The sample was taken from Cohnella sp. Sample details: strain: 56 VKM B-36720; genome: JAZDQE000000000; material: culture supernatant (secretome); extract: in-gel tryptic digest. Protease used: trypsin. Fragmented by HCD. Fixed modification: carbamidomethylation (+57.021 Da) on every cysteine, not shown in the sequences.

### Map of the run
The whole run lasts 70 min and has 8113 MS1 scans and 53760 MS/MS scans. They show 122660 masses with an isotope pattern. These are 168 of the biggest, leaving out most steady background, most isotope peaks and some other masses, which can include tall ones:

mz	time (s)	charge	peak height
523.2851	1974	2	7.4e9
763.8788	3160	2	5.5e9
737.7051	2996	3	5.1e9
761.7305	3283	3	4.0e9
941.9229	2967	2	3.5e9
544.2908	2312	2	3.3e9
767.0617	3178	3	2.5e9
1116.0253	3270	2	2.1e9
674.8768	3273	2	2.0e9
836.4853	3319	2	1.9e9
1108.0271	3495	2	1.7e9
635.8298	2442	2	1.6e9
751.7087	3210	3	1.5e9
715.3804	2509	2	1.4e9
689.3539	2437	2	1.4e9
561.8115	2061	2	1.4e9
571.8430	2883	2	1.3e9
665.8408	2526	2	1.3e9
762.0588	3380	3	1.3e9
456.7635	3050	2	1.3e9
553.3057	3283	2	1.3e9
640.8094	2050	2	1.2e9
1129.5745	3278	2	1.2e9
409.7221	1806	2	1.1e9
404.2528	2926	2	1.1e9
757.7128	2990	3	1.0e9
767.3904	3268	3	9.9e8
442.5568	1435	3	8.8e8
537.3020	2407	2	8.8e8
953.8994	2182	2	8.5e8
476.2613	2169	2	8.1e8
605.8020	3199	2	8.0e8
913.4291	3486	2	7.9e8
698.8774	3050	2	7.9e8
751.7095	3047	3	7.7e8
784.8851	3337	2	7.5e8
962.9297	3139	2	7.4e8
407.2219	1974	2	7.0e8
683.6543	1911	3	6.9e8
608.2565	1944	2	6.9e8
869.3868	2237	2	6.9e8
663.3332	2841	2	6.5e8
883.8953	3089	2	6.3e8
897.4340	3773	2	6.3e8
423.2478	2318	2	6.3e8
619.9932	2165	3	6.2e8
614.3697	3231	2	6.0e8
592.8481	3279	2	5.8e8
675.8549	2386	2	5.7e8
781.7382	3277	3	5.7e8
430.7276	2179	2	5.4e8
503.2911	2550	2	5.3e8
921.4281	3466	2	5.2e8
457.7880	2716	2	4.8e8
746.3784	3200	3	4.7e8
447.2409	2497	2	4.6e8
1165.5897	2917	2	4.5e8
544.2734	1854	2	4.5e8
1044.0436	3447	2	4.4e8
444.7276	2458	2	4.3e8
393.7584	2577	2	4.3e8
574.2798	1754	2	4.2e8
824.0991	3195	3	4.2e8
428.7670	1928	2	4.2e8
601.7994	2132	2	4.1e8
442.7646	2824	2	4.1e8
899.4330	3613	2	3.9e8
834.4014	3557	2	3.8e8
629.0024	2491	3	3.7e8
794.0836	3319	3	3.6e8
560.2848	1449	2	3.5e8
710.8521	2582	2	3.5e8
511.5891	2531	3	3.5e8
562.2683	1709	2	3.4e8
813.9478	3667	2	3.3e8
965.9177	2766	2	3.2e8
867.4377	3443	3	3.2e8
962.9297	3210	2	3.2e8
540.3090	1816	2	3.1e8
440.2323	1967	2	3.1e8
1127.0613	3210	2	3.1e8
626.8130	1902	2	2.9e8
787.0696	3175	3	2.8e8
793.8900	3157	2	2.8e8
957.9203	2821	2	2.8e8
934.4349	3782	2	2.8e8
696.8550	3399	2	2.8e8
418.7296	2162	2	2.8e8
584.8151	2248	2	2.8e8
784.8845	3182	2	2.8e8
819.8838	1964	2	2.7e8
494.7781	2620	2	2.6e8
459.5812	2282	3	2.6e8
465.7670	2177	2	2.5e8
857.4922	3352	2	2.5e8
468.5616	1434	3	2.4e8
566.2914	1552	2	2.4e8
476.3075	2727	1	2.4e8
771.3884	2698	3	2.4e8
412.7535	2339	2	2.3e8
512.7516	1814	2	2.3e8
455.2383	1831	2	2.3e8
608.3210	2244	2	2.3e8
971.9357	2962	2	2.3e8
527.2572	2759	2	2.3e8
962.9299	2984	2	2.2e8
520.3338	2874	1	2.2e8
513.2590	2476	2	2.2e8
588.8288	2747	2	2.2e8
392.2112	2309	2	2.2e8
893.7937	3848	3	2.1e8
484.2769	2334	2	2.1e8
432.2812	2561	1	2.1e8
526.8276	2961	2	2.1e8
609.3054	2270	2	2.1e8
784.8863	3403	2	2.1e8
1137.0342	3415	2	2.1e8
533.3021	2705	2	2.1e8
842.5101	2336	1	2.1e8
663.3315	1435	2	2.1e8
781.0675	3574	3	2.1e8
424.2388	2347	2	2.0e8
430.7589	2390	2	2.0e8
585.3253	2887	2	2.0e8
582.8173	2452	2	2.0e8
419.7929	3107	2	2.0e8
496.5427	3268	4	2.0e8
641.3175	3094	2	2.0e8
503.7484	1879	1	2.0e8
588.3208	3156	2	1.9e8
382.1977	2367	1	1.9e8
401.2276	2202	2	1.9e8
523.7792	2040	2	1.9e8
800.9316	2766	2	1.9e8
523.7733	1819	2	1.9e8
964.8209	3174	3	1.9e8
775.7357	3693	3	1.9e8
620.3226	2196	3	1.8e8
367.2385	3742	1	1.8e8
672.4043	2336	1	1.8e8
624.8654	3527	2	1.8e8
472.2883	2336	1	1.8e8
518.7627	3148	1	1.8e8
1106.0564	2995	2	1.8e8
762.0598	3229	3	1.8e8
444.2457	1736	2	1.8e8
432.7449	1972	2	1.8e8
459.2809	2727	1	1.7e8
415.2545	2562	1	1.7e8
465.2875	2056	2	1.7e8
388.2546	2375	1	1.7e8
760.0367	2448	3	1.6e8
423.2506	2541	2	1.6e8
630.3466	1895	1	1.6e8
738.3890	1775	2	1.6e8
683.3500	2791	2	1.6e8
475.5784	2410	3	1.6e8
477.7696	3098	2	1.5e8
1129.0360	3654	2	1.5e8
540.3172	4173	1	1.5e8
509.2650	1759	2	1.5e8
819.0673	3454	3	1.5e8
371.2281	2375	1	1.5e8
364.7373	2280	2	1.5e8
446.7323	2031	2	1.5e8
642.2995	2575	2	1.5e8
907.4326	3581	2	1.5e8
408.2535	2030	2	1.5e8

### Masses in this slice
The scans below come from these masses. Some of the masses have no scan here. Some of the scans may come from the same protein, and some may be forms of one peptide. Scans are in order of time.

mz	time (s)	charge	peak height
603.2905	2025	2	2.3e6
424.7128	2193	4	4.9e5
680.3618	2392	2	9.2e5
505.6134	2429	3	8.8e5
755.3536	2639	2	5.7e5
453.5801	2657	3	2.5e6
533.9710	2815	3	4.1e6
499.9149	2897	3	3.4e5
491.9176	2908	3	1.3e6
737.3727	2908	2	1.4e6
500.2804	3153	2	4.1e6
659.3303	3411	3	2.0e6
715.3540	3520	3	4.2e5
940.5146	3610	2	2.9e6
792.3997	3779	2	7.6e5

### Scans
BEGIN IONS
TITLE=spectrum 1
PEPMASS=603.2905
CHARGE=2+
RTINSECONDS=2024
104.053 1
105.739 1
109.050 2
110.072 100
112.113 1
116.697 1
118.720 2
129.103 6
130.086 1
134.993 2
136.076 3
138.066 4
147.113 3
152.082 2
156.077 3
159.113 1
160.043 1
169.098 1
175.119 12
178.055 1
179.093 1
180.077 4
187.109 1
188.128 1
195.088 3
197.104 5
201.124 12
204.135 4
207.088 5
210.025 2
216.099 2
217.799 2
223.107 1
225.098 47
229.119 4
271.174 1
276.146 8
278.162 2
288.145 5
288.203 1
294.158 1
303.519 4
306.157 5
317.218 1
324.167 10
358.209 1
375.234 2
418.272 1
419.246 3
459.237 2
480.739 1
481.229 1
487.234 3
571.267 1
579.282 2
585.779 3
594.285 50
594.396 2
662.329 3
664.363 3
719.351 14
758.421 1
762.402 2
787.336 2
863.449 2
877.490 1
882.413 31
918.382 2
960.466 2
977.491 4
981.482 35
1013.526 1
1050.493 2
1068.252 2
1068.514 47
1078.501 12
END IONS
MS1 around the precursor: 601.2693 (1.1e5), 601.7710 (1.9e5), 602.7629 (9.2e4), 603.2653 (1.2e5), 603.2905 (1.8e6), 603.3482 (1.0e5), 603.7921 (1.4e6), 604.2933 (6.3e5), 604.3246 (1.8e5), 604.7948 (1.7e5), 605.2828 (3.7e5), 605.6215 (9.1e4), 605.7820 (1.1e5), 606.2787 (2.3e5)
Interpreted peaks:
mz,ion
175.119,y1
288.203,y2
419.246,y3
662.329,y5
719.351,y6
882.413,y7
981.482,y8
1068.514,y9
225.098,b2
324.167,b3
487.234,b4
787.336,b7
918.382,b8
271.174,y2-NH3
207.088,b2-H2O
306.157,b3-H2O
197.104,a2
459.237,a4
594.285,precursor-H2O++
159.113,int(SV-CO)
169.098,int(SV-H2O)
187.109,int(SV)
104.053,M immonium
110.072,H immonium
136.076,Y immonium
Leading candidate: HSVYGNEMIR, 0.99
Source protein: GMP synthase [glutamine-hydrolyzing] (guaA, A0ABT6TQW2, Cohnella hashimotonis)

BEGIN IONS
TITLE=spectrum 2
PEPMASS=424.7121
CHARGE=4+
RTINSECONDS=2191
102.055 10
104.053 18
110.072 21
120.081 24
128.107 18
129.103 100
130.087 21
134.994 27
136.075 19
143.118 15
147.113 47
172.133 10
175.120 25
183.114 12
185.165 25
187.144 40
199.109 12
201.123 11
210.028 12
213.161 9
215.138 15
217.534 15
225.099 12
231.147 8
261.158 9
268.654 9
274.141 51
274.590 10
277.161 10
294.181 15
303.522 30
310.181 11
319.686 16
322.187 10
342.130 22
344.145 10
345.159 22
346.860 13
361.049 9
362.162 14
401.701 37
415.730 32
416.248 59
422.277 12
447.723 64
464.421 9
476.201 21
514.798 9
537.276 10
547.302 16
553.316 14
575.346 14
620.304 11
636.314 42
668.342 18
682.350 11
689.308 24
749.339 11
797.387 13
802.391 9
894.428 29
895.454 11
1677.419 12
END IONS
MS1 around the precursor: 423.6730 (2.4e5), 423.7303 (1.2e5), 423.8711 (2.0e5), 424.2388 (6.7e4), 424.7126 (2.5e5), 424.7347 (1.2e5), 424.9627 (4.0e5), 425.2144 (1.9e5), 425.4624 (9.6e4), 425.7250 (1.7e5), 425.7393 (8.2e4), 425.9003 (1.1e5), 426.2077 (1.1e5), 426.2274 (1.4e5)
Interpreted peaks:
mz,ion
147.113,y1
294.181,y2
422.277,y3
553.316,y4
277.161,y4++
668.342,y5
797.387,y6
894.428,y7
447.723,y7++
225.099,b2
362.162,b3
476.201,b4
689.308,b7
345.159,b7++
802.391,b8
401.701,b8++
129.103,y1-H2O
130.087,y1-NH3
344.145,b3-H2O
342.130,int(PED)
102.055,E immonium
104.053,M immonium
110.072,H immonium
120.081,F immonium
Leading candidate: SHHNVGGLPEDMKFK, 0.99
Source protein: GMP synthase [glutamine-hydrolyzing] (guaA, A0ABT6TQW2, Cohnella hashimotonis)

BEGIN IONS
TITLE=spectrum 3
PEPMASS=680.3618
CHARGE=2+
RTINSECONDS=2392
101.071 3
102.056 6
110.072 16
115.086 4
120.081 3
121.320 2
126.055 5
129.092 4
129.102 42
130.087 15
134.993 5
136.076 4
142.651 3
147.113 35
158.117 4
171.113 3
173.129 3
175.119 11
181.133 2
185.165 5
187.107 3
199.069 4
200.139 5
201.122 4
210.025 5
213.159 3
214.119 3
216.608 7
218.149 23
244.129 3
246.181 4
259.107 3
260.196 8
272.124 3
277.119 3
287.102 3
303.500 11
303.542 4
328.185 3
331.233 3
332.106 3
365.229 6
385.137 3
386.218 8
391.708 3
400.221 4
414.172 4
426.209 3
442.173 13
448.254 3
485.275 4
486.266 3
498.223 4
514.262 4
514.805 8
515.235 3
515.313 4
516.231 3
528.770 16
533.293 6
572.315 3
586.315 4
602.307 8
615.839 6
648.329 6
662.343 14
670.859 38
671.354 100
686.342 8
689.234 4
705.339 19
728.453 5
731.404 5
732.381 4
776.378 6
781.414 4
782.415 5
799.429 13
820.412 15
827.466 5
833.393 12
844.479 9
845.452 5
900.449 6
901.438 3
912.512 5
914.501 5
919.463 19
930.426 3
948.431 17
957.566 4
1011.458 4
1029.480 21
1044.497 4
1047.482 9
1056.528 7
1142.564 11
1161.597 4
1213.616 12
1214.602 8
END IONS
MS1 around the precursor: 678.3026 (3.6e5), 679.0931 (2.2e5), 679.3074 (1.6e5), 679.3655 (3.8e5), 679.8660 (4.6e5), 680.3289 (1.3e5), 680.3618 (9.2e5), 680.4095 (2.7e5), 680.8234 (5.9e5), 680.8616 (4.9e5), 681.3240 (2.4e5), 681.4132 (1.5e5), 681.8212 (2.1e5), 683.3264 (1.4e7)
Interpreted peaks:
mz,ion
147.113,y1
218.149,y2
331.233,y3
731.404,y6
844.479,y7
957.566,y8
514.805,y9++
572.315,y10++
615.839,y11++
332.106,b3
516.231,b5
900.449,b8
1029.480,b9
1142.564,b10
1213.616,b11
129.102,y1-H2O
130.087,y1-NH3
200.139,y2-H2O
201.122,y2-NH3
827.466,y7-NH3
199.069,b2-H2O
385.137,b4-H2O
498.223,b5-H2O
1011.458,b9-H2O
102.056,a1
671.354,precursor-H2O++
514.262,int(LRDE)
Leading candidate: ESDAILRDEIAK, 0.99
Source protein: GMP synthase [glutamine-hydrolyzing] (guaA, A0ABT6TQW2, Cohnella hashimotonis)

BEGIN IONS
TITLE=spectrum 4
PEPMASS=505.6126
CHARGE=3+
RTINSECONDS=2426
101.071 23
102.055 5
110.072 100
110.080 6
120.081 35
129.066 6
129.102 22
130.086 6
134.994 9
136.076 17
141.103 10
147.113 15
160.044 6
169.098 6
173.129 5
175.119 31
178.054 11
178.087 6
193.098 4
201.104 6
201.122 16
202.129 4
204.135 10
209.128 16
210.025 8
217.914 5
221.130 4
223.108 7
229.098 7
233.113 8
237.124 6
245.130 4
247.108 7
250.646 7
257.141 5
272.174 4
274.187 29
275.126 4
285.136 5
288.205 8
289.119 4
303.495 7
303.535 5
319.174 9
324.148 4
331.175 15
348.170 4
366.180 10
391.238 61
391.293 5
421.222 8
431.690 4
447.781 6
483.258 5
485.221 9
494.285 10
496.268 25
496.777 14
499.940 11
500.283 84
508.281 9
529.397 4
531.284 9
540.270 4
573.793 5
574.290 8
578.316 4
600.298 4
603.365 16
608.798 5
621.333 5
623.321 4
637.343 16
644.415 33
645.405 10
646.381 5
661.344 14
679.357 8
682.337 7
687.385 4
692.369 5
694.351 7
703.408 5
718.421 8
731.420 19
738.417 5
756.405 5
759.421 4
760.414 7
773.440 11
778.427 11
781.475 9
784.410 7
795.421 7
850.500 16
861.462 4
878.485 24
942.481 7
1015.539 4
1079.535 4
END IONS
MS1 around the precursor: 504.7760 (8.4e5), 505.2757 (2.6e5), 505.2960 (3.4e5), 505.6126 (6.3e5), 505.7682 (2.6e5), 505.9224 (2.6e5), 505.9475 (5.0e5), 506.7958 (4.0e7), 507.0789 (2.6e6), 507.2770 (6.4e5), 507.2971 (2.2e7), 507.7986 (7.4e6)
Interpreted peaks:
mz,ion
175.119,y1
274.187,y2
500.283,y4
250.646,y4++
637.343,y5
319.174,y5++
784.410,y6
623.321,y10++
603.365,b5
731.420,b6
878.485,b7
1015.539,b8
508.281,b8++
621.333,b10++
483.258,y4-NH3
861.462,b7-NH3
850.500,a7
499.940,precursor-NH3+++
101.071,Q immonium
102.055,E immonium
110.072,H immonium
120.081,F immonium
136.076,Y immonium
Leading candidate: RLYAVQFHPEVR, 0.99
Source protein: GMP synthase [glutamine-hydrolyzing] (guaA, A0ABT6TQW2, Cohnella hashimotonis)

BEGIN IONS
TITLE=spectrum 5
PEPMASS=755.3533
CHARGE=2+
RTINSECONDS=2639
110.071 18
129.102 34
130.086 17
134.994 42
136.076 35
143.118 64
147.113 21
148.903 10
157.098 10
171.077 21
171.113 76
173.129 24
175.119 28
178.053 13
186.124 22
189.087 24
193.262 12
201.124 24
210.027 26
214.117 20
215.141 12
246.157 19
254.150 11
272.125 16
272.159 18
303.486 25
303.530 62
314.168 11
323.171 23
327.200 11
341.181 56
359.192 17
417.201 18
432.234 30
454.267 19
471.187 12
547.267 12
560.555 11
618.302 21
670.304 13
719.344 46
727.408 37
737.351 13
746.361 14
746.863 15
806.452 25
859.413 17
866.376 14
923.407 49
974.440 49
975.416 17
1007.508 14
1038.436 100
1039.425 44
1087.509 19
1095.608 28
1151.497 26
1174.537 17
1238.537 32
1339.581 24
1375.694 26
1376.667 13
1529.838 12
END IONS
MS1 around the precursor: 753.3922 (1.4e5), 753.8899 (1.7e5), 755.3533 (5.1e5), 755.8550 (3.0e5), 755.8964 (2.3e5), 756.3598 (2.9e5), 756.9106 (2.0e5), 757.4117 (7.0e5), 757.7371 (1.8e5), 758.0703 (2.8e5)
Interpreted peaks:
mz,ion
175.119,y1
246.157,y2
432.234,y3
547.267,y4
618.302,y5
719.344,y6
866.376,y7
923.407,y8
1038.436,y9
1151.497,y10
1238.537,y11
1339.581,y12
670.304,y12++
171.113,b2
272.159,b3
359.192,b4
1087.509,y10-CH4SO
254.150,b3-H2O
341.181,b4-H2O
454.267,b5-H2O
143.118,a2
746.361,precursor-H2O++
171.077,int(TS-H2O)
173.129,int(VT-CO)
189.087,int(TS)
201.124,int(VT)
417.201,int(TSID)
746.863,precursor-H2O++ isotope
Leading candidate: AVTSIDGM[Oxidation]TADWAR, 0.99
Source protein: GMP synthase [glutamine-hydrolyzing] (guaA, A0ABT6TQW2, Cohnella hashimotonis)

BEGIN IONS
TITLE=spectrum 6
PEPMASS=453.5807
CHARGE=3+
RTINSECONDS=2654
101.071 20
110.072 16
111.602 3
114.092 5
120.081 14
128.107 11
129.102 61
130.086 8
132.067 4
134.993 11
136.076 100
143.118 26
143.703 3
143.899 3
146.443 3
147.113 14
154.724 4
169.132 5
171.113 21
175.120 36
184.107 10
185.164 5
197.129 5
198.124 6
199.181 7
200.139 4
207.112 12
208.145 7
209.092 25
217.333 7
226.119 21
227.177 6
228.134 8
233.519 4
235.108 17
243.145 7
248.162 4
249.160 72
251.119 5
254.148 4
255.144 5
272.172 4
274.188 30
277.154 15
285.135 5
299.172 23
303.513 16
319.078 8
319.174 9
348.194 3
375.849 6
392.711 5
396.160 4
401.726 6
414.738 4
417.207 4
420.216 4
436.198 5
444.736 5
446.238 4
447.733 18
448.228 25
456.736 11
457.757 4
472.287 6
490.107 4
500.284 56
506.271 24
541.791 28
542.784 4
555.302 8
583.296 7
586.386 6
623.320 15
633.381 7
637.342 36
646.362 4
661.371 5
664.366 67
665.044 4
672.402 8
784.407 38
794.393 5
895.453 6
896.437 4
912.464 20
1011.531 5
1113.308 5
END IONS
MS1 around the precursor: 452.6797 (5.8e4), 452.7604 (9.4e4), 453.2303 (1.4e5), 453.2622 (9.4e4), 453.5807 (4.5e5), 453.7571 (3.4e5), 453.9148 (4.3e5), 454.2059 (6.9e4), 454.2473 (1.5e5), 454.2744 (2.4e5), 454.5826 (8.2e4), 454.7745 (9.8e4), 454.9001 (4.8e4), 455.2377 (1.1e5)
Against scan 4, the neutral mass is about 156.10 Da lighter. Shared peaks include scan 4's y1, y2, y4, y5, y5++, y6 and y10++.
Interpreted peaks:
mz,ion
175.120,y1
274.188,y2
500.284,y4
637.342,y5
319.174,y5++
784.407,y6
392.711,y6++
912.464,y7
456.736,y7++
1011.531,y8
506.271,y8++
541.791,y9++
623.320,y10++
277.154,b2
348.194,b3
895.453,y7-NH3
447.733,y7-H2O++
448.228,y7-NH3++
249.160,a2
143.118,int(AV-CO)
171.113,int(AV)
200.139,int(VQ-CO)
207.112,int(YA-CO)
228.134,int(VQ)
235.108,int(YA)
285.135,int(FH)
299.172,int(AVQ)
446.238,int(AVQF)
101.071,Q immonium
110.072,H immonium
120.081,F immonium
136.076,Y immonium
Leading candidate: LYAVQFHPEVR, 0.99
Source protein: GMP synthase [glutamine-hydrolyzing] (guaA, A0ABT6TQW2, Cohnella hashimotonis)

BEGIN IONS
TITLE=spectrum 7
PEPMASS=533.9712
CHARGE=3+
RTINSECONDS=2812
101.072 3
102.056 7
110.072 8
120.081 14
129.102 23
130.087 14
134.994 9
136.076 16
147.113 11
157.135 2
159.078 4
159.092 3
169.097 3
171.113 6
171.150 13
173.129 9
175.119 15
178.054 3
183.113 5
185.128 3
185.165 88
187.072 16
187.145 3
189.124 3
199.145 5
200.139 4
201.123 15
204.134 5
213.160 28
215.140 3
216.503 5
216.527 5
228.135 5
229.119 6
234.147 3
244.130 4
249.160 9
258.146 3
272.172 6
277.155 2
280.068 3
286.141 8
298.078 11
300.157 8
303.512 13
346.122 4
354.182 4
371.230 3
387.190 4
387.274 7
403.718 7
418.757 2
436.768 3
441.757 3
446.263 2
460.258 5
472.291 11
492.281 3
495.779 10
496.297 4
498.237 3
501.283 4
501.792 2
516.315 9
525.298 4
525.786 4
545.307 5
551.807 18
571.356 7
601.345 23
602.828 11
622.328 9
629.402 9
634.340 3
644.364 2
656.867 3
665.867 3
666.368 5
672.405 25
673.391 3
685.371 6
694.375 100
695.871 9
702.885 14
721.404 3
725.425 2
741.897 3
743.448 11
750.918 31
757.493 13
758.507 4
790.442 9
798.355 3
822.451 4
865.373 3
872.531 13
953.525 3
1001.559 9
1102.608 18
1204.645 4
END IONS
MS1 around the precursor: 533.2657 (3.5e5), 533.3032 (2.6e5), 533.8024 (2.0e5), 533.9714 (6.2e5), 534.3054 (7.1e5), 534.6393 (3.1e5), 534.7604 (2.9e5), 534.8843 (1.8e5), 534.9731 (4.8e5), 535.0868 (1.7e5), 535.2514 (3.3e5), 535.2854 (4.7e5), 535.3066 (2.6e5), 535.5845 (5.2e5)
Interpreted peaks:
mz,ion
175.119,y1
387.274,y3
516.315,y4
629.402,y5
757.493,y6
872.531,y7
436.768,y7++
1001.559,y8
501.283,y8++
1102.608,y9
551.807,y9++
601.345,y10++
665.867,y11++
694.375,y12++
750.918,y13++
213.160,b2
492.281,y8-H2O++
656.867,y11-H2O++
685.371,y12-H2O++
185.165,a2
159.078,int(GE-CO)
171.113,int(LG)
173.129,int(VT-CO)
183.113,int(VT-H2O)
187.072,int(GE)
201.123,int(VT)
229.119,int(EV)
244.130,int(DK)
286.141,int(GEV)
300.157,int(LGE)
346.122,int(TED)
371.230,int(KLE)
387.190,int(GEVT)
102.056,E immonium
666.368,y11++ isotope
Leading candidate: VLGEVTEDKLEIVR, 0.99
Source protein: GMP synthase [glutamine-hydrolyzing] (guaA, A0ABT6TQW2, Cohnella hashimotonis)

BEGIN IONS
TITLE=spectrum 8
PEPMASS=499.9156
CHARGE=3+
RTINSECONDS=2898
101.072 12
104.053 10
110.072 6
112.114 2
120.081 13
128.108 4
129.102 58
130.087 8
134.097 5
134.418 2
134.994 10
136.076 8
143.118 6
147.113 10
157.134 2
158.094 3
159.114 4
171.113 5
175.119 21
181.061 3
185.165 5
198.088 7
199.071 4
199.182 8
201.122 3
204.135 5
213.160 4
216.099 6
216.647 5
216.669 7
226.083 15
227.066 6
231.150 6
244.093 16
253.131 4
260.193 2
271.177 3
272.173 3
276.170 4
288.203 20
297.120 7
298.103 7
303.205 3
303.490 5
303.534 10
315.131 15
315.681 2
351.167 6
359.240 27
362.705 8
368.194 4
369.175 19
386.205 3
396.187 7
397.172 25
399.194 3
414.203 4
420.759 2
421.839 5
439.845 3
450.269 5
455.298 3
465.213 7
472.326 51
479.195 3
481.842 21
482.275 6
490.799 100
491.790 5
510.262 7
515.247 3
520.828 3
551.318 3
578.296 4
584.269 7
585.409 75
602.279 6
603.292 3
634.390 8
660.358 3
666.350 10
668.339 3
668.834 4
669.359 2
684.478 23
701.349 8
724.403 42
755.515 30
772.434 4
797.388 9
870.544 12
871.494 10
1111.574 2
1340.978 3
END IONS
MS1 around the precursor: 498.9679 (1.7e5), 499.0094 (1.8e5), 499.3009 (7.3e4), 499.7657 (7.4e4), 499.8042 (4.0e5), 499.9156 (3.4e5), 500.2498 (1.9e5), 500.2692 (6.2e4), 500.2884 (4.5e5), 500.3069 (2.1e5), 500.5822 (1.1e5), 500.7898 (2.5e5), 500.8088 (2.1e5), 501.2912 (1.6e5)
Interpreted peaks:
mz,ion
147.113,y1
204.135,y2
303.205,y3
450.269,y4
551.318,y5
666.350,y6
797.388,y7
399.194,y7++
386.205,b4
515.247,b5
602.279,b6
701.349,b7
129.102,y1-H2O
130.087,y1-NH3
368.194,b4-H2O
369.175,b4-NH3
584.269,b6-H2O
104.053,M immonium
120.081,F immonium
Leading candidate: KGEAESVMDTFVGK, 0.90
Source protein: GMP synthase [glutamine-hydrolyzing] (guaA, A0ABT6TQW2, Cohnella hashimotonis)
Likely interfering peptide: QDAVIIAIR (2+, m/z 499.80): y1 175.119, b2 244.093, y2 288.203, b3 315.131, y3 359.240, b4 414.203, y4 472.326, y5 585.409, y6 684.478, y7 755.515, y8 870.544

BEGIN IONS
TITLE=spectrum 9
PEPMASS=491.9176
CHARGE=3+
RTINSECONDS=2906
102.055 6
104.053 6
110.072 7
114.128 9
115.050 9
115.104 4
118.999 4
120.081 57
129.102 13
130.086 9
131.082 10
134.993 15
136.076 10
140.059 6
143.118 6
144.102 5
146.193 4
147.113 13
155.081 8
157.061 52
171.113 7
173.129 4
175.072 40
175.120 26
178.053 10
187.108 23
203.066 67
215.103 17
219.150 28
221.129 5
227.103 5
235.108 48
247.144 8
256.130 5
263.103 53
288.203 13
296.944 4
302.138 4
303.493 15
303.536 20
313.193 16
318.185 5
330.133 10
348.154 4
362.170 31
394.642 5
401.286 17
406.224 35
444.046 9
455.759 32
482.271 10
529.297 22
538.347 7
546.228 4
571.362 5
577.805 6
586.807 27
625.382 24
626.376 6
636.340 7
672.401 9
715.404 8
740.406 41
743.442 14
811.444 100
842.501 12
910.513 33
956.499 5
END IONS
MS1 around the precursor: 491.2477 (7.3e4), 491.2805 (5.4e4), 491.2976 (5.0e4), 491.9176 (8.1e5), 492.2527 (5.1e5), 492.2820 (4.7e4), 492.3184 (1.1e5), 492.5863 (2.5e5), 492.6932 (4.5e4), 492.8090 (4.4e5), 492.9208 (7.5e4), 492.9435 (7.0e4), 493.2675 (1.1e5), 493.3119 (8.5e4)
Interpreted peaks:
mz,ion
175.120,y1
288.203,y2
401.286,y3
538.347,y4
625.382,y5
313.193,y5++
740.406,y6
811.444,y7
406.224,y7++
910.513,y8
455.759,y8++
529.297,y9++
586.807,y10++
636.340,y11++
203.066,b2
302.138,b3
577.805,y10-H2O++
546.228,b5-H2O
175.072,a2
143.118,int(VA-CO)
171.113,int(VA)
187.108,int(DV-CO)
215.103,int(DV)
219.150,int(FV-CO)
235.108,int(DF-CO)
247.144,int(FV)
263.103,int(DF)
330.133,int(DVD)
362.170,int(VDF)
110.072,H immonium
120.081,F immonium
Leading candidate: SDVDFVADSHLIR, 0.99
Source protein: GMP synthase [glutamine-hydrolyzing] (guaA, A0ABT6TQW2, Cohnella hashimotonis)

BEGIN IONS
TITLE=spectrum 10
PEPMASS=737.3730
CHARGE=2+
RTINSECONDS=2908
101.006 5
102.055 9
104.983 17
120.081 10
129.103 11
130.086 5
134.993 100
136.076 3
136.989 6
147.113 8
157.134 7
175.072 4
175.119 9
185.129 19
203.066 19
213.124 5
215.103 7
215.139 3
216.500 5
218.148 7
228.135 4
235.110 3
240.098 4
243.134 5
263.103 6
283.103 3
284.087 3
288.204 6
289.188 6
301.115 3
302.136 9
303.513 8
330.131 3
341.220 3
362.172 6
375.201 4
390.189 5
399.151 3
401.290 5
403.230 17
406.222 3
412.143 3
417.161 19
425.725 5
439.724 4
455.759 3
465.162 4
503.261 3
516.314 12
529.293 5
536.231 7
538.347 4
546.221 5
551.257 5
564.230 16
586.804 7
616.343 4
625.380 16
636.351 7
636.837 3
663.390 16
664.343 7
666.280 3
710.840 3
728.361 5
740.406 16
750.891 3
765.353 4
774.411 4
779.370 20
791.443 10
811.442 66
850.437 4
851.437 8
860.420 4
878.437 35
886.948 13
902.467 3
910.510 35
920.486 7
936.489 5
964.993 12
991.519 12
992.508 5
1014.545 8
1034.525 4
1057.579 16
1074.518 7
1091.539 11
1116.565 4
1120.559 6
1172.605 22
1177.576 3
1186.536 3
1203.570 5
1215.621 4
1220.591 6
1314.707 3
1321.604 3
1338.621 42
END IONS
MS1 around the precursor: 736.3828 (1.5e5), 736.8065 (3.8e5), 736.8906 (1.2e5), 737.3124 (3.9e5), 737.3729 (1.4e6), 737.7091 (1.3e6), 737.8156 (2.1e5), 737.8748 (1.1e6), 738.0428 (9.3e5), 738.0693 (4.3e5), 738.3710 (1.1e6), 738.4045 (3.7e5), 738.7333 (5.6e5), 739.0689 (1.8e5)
Same neutral mass as scan 9, in a different charge state and at about the same time. Recurring here: scan 9's y5, y6, y7, y7++, y8, y8++, y9++ and y10++.
Interpreted peaks:
mz,ion
175.119,y1
288.204,y2
401.290,y3
538.347,y4
625.380,y5
740.406,y6
811.442,y7
406.222,y7++
910.510,y8
455.759,y8++
1057.579,y9
529.293,y9++
1172.605,y10
586.804,y10++
203.066,b2
302.136,b3
417.161,b4
564.230,b5
1186.536,b11
399.151,b4-H2O
546.221,b5-H2O
175.072,a2
536.231,a5
728.361,precursor-H2O++
330.131,int(DVD)
362.172,int(VDF)
120.081,F immonium
Leading candidate: SDVDFVADSHLIR, 0.99
Source protein: GMP synthase [glutamine-hydrolyzing] (guaA, A0ABT6TQW2, Cohnella hashimotonis)
Likely interfering peptide: LGEHNIDVLEGNEQFINAAK (3+, m/z 737.71): y1 147.113, y2 218.148, y3 289.188, y4 403.230, y5 516.314, b5 551.257, b6 664.343, b7 779.370, y7 791.443, b8 878.437, y8 920.486, b9 991.519, y9 1034.525, b10 1120.559, y11 1220.591

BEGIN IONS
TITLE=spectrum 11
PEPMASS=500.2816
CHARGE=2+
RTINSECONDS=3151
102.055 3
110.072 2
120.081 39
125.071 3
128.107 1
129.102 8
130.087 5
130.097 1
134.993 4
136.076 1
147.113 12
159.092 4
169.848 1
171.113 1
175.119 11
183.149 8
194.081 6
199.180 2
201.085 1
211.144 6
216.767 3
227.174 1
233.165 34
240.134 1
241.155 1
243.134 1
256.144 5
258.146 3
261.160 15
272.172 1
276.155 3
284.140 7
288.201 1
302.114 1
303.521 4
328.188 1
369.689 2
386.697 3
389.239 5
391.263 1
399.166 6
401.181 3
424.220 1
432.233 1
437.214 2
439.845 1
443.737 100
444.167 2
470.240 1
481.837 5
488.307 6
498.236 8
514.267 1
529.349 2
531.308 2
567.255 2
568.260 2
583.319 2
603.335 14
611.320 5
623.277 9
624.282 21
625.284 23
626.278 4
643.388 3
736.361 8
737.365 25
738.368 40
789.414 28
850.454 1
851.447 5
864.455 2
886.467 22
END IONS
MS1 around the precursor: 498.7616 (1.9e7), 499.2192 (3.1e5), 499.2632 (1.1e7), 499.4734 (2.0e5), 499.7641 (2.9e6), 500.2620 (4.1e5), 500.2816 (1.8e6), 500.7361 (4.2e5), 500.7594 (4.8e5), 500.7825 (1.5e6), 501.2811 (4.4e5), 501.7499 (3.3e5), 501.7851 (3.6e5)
Interpreted peaks:
mz,ion
147.113,y1
276.155,y2
389.239,y3
488.307,y4
603.335,y5
789.414,y6
886.467,y7
443.737,y7++
211.144,b2
611.320,b5
129.102,y1-H2O
130.087,y1-NH3
258.146,y2-H2O
386.697,y6-NH3++
183.149,a2
328.188,int(DVL)
399.166,int(PWD)
401.181,int(WDV)
498.236,int(PWDV)
514.267,int(WDVL)
102.055,E immonium
159.092,W immonium
Leading candidate: IPWDVLEK, 0.99
Source protein: a variant or close relative of GMP synthase [glutamine-hydrolyzing] (guaA, A0ABT6TQW2, Cohnella hashimotonis)

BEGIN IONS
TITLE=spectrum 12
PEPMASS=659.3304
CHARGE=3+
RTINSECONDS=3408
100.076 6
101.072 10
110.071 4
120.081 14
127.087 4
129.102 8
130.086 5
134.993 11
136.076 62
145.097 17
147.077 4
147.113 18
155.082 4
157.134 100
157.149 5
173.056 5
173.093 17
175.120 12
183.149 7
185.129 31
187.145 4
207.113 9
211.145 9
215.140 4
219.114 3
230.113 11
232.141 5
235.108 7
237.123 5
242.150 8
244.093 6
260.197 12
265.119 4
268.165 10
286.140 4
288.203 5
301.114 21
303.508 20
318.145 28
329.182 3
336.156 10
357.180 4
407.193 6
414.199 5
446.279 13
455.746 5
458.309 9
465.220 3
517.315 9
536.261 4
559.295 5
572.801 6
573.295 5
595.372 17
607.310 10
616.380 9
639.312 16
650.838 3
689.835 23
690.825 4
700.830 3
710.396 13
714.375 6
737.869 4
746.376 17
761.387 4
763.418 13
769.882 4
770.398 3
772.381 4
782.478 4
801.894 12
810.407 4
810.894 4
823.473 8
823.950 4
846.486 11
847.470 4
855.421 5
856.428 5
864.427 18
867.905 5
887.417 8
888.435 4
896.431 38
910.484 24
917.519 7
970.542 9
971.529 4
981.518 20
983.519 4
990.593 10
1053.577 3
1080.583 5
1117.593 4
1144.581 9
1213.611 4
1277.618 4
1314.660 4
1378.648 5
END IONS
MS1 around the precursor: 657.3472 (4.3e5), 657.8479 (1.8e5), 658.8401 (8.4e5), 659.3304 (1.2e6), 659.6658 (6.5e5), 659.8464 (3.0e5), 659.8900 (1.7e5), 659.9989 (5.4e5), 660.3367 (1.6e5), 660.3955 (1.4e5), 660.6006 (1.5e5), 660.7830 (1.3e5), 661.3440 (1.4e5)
Interpreted peaks:
mz,ion
175.120,y1
288.203,y2
458.309,y4
595.372,y5
710.396,y6
823.473,y7
970.542,y8
1117.593,y9
559.295,y9++
1277.618,y10
639.312,y10++
689.835,y11++
746.376,y12++
810.407,y13++
896.431,y15++
185.129,b2
242.150,b3
357.180,b4
1213.611,y10-CH4SO
607.310,y10-CH4SO++
1314.660,y11-CH4SO
714.375,y12-CH4SO++
737.869,y12-NH3++
801.894,y13-NH3++
864.427,y15-CH4SO++
887.417,y15-H2O++
157.134,a2
329.182,a4
286.140,int(IGD)
301.114,int(GDQ)
414.199,int(IGDQ)
101.072,Q immonium
110.071,H immonium
120.081,F immonium
Leading candidate: AIGDQLTCM[Oxidation]FIDHGLLR, 0.99
Source protein: GMP synthase [glutamine-hydrolyzing] (guaA, A0ABT6TQW2, Cohnella hashimotonis)

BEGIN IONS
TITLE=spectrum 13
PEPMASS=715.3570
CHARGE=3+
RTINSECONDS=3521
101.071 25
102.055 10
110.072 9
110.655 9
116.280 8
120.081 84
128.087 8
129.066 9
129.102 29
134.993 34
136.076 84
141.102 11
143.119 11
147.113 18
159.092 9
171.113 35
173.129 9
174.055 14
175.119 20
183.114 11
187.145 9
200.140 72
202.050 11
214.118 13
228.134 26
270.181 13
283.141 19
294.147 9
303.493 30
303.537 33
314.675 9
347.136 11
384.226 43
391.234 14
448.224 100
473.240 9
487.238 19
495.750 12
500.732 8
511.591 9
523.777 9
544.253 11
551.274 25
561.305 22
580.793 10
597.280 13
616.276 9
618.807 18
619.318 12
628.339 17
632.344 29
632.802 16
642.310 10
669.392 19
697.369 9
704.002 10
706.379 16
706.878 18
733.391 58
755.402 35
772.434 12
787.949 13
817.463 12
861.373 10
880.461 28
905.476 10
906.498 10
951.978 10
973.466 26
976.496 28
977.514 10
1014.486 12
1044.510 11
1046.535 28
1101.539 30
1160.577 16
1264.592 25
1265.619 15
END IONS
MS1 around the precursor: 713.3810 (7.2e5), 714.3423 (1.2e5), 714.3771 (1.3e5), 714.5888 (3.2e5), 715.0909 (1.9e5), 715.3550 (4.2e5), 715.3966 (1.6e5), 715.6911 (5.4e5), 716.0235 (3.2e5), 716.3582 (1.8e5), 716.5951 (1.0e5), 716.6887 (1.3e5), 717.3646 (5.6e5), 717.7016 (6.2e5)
Interpreted peaks:
mz,ion
147.113,y1
294.147,y2
448.224,y4
561.305,y5
632.344,y6
733.391,y7
880.461,y8
129.066,b2
642.310,b6
755.402,b7
973.466,b8
487.238,b8++
1101.539,b9
551.274,b9++
1264.592,b10
632.802,b10++
129.102,y1-H2O
384.226,y4-CH4SO
669.392,y7-CH4SO
101.071,a2
143.119,int(GL-CO)
171.113,int(GL)
347.136,int(W[Dioxidation]Q)
102.055,E immonium
120.081,F immonium
136.076,Y immonium
159.092,W immonium
Leading candidate: AGLDREIW[Dioxidation]QYFTALPGM[Oxidation]K, 0.85; something else, 0.15
Source protein: GMP synthase [glutamine-hydrolyzing] (guaA, A0ABT6TQW2, Cohnella hashimotonis)

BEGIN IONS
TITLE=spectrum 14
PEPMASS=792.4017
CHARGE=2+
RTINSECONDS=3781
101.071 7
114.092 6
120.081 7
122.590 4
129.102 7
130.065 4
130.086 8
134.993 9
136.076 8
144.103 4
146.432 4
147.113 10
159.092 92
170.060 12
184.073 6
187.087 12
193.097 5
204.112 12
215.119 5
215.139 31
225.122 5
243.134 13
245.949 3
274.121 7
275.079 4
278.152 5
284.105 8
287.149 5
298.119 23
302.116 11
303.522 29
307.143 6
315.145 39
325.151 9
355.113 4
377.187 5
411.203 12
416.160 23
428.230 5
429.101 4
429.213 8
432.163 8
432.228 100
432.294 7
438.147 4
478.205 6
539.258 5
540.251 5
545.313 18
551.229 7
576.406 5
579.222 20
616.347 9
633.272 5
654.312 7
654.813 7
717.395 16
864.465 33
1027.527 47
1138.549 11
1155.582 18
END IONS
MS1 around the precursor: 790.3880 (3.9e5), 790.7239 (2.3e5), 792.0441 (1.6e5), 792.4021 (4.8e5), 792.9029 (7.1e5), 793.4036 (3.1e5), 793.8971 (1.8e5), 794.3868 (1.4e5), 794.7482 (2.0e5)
Interpreted peaks:
mz,ion
147.113,y1
278.152,y2
432.228,y4
545.313,y5
616.347,y6
717.395,y7
864.465,y8
1027.527,y9
1155.582,y10
243.134,b2
429.213,b3
129.102,y1-H2O
130.086,y1-NH3
1138.549,y10-NH3
225.122,b2-H2O
411.203,b3-H2O
539.258,b4-H2O
540.251,b4-NH3
215.139,a2
287.149,int(WQ-CO)
315.145,int(WQ)
428.230,int(IWQ)
478.205,int(WQY)
101.071,Q immonium
120.081,F immonium
136.076,Y immonium
159.092,W immonium
Leading candidate: EIWQYFTALPGMK, 0.99
Source protein: GMP synthase [glutamine-hydrolyzing] (guaA, A0ABT6TQW2, Cohnella hashimotonis)

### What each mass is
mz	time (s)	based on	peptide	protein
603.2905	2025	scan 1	HSVYGNEMIR	guaA
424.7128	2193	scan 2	SHHNVGGLPEDMKFK	guaA
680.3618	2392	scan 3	ESDAILRDEIAK	guaA
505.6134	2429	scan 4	RLYAVQFHPEVR	guaA
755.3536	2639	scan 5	AVTSIDGM[Oxidation]TADWAR	guaA
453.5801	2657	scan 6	LYAVQFHPEVR	guaA
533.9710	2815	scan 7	VLGEVTEDKLEIVR	guaA
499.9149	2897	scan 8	KGEAESVMDTFVGK	guaA
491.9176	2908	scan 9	SDVDFVADSHLIR	guaA
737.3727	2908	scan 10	SDVDFVADSHLIR	guaA
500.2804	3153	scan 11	IPWDVLEK	a variant or close relative of guaA
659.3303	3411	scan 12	AIGDQLTCM[Oxidation]FIDHGLLR	guaA
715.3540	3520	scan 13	AGLDREIW[Dioxidation]QYFTALPGM[Oxidation]K	guaA
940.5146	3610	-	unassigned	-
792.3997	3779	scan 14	EIWQYFTALPGMK	guaA

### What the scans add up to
- Scans 1, 2, 3, 4, 5, 6, 7, 8, 9, 10, 11, 12, 13 and 14: 13 peptides of GMP synthase [glutamine-hydrolyzing] (guaA, A0ABT6TQW2, Cohnella hashimotonis) or of its close relatives.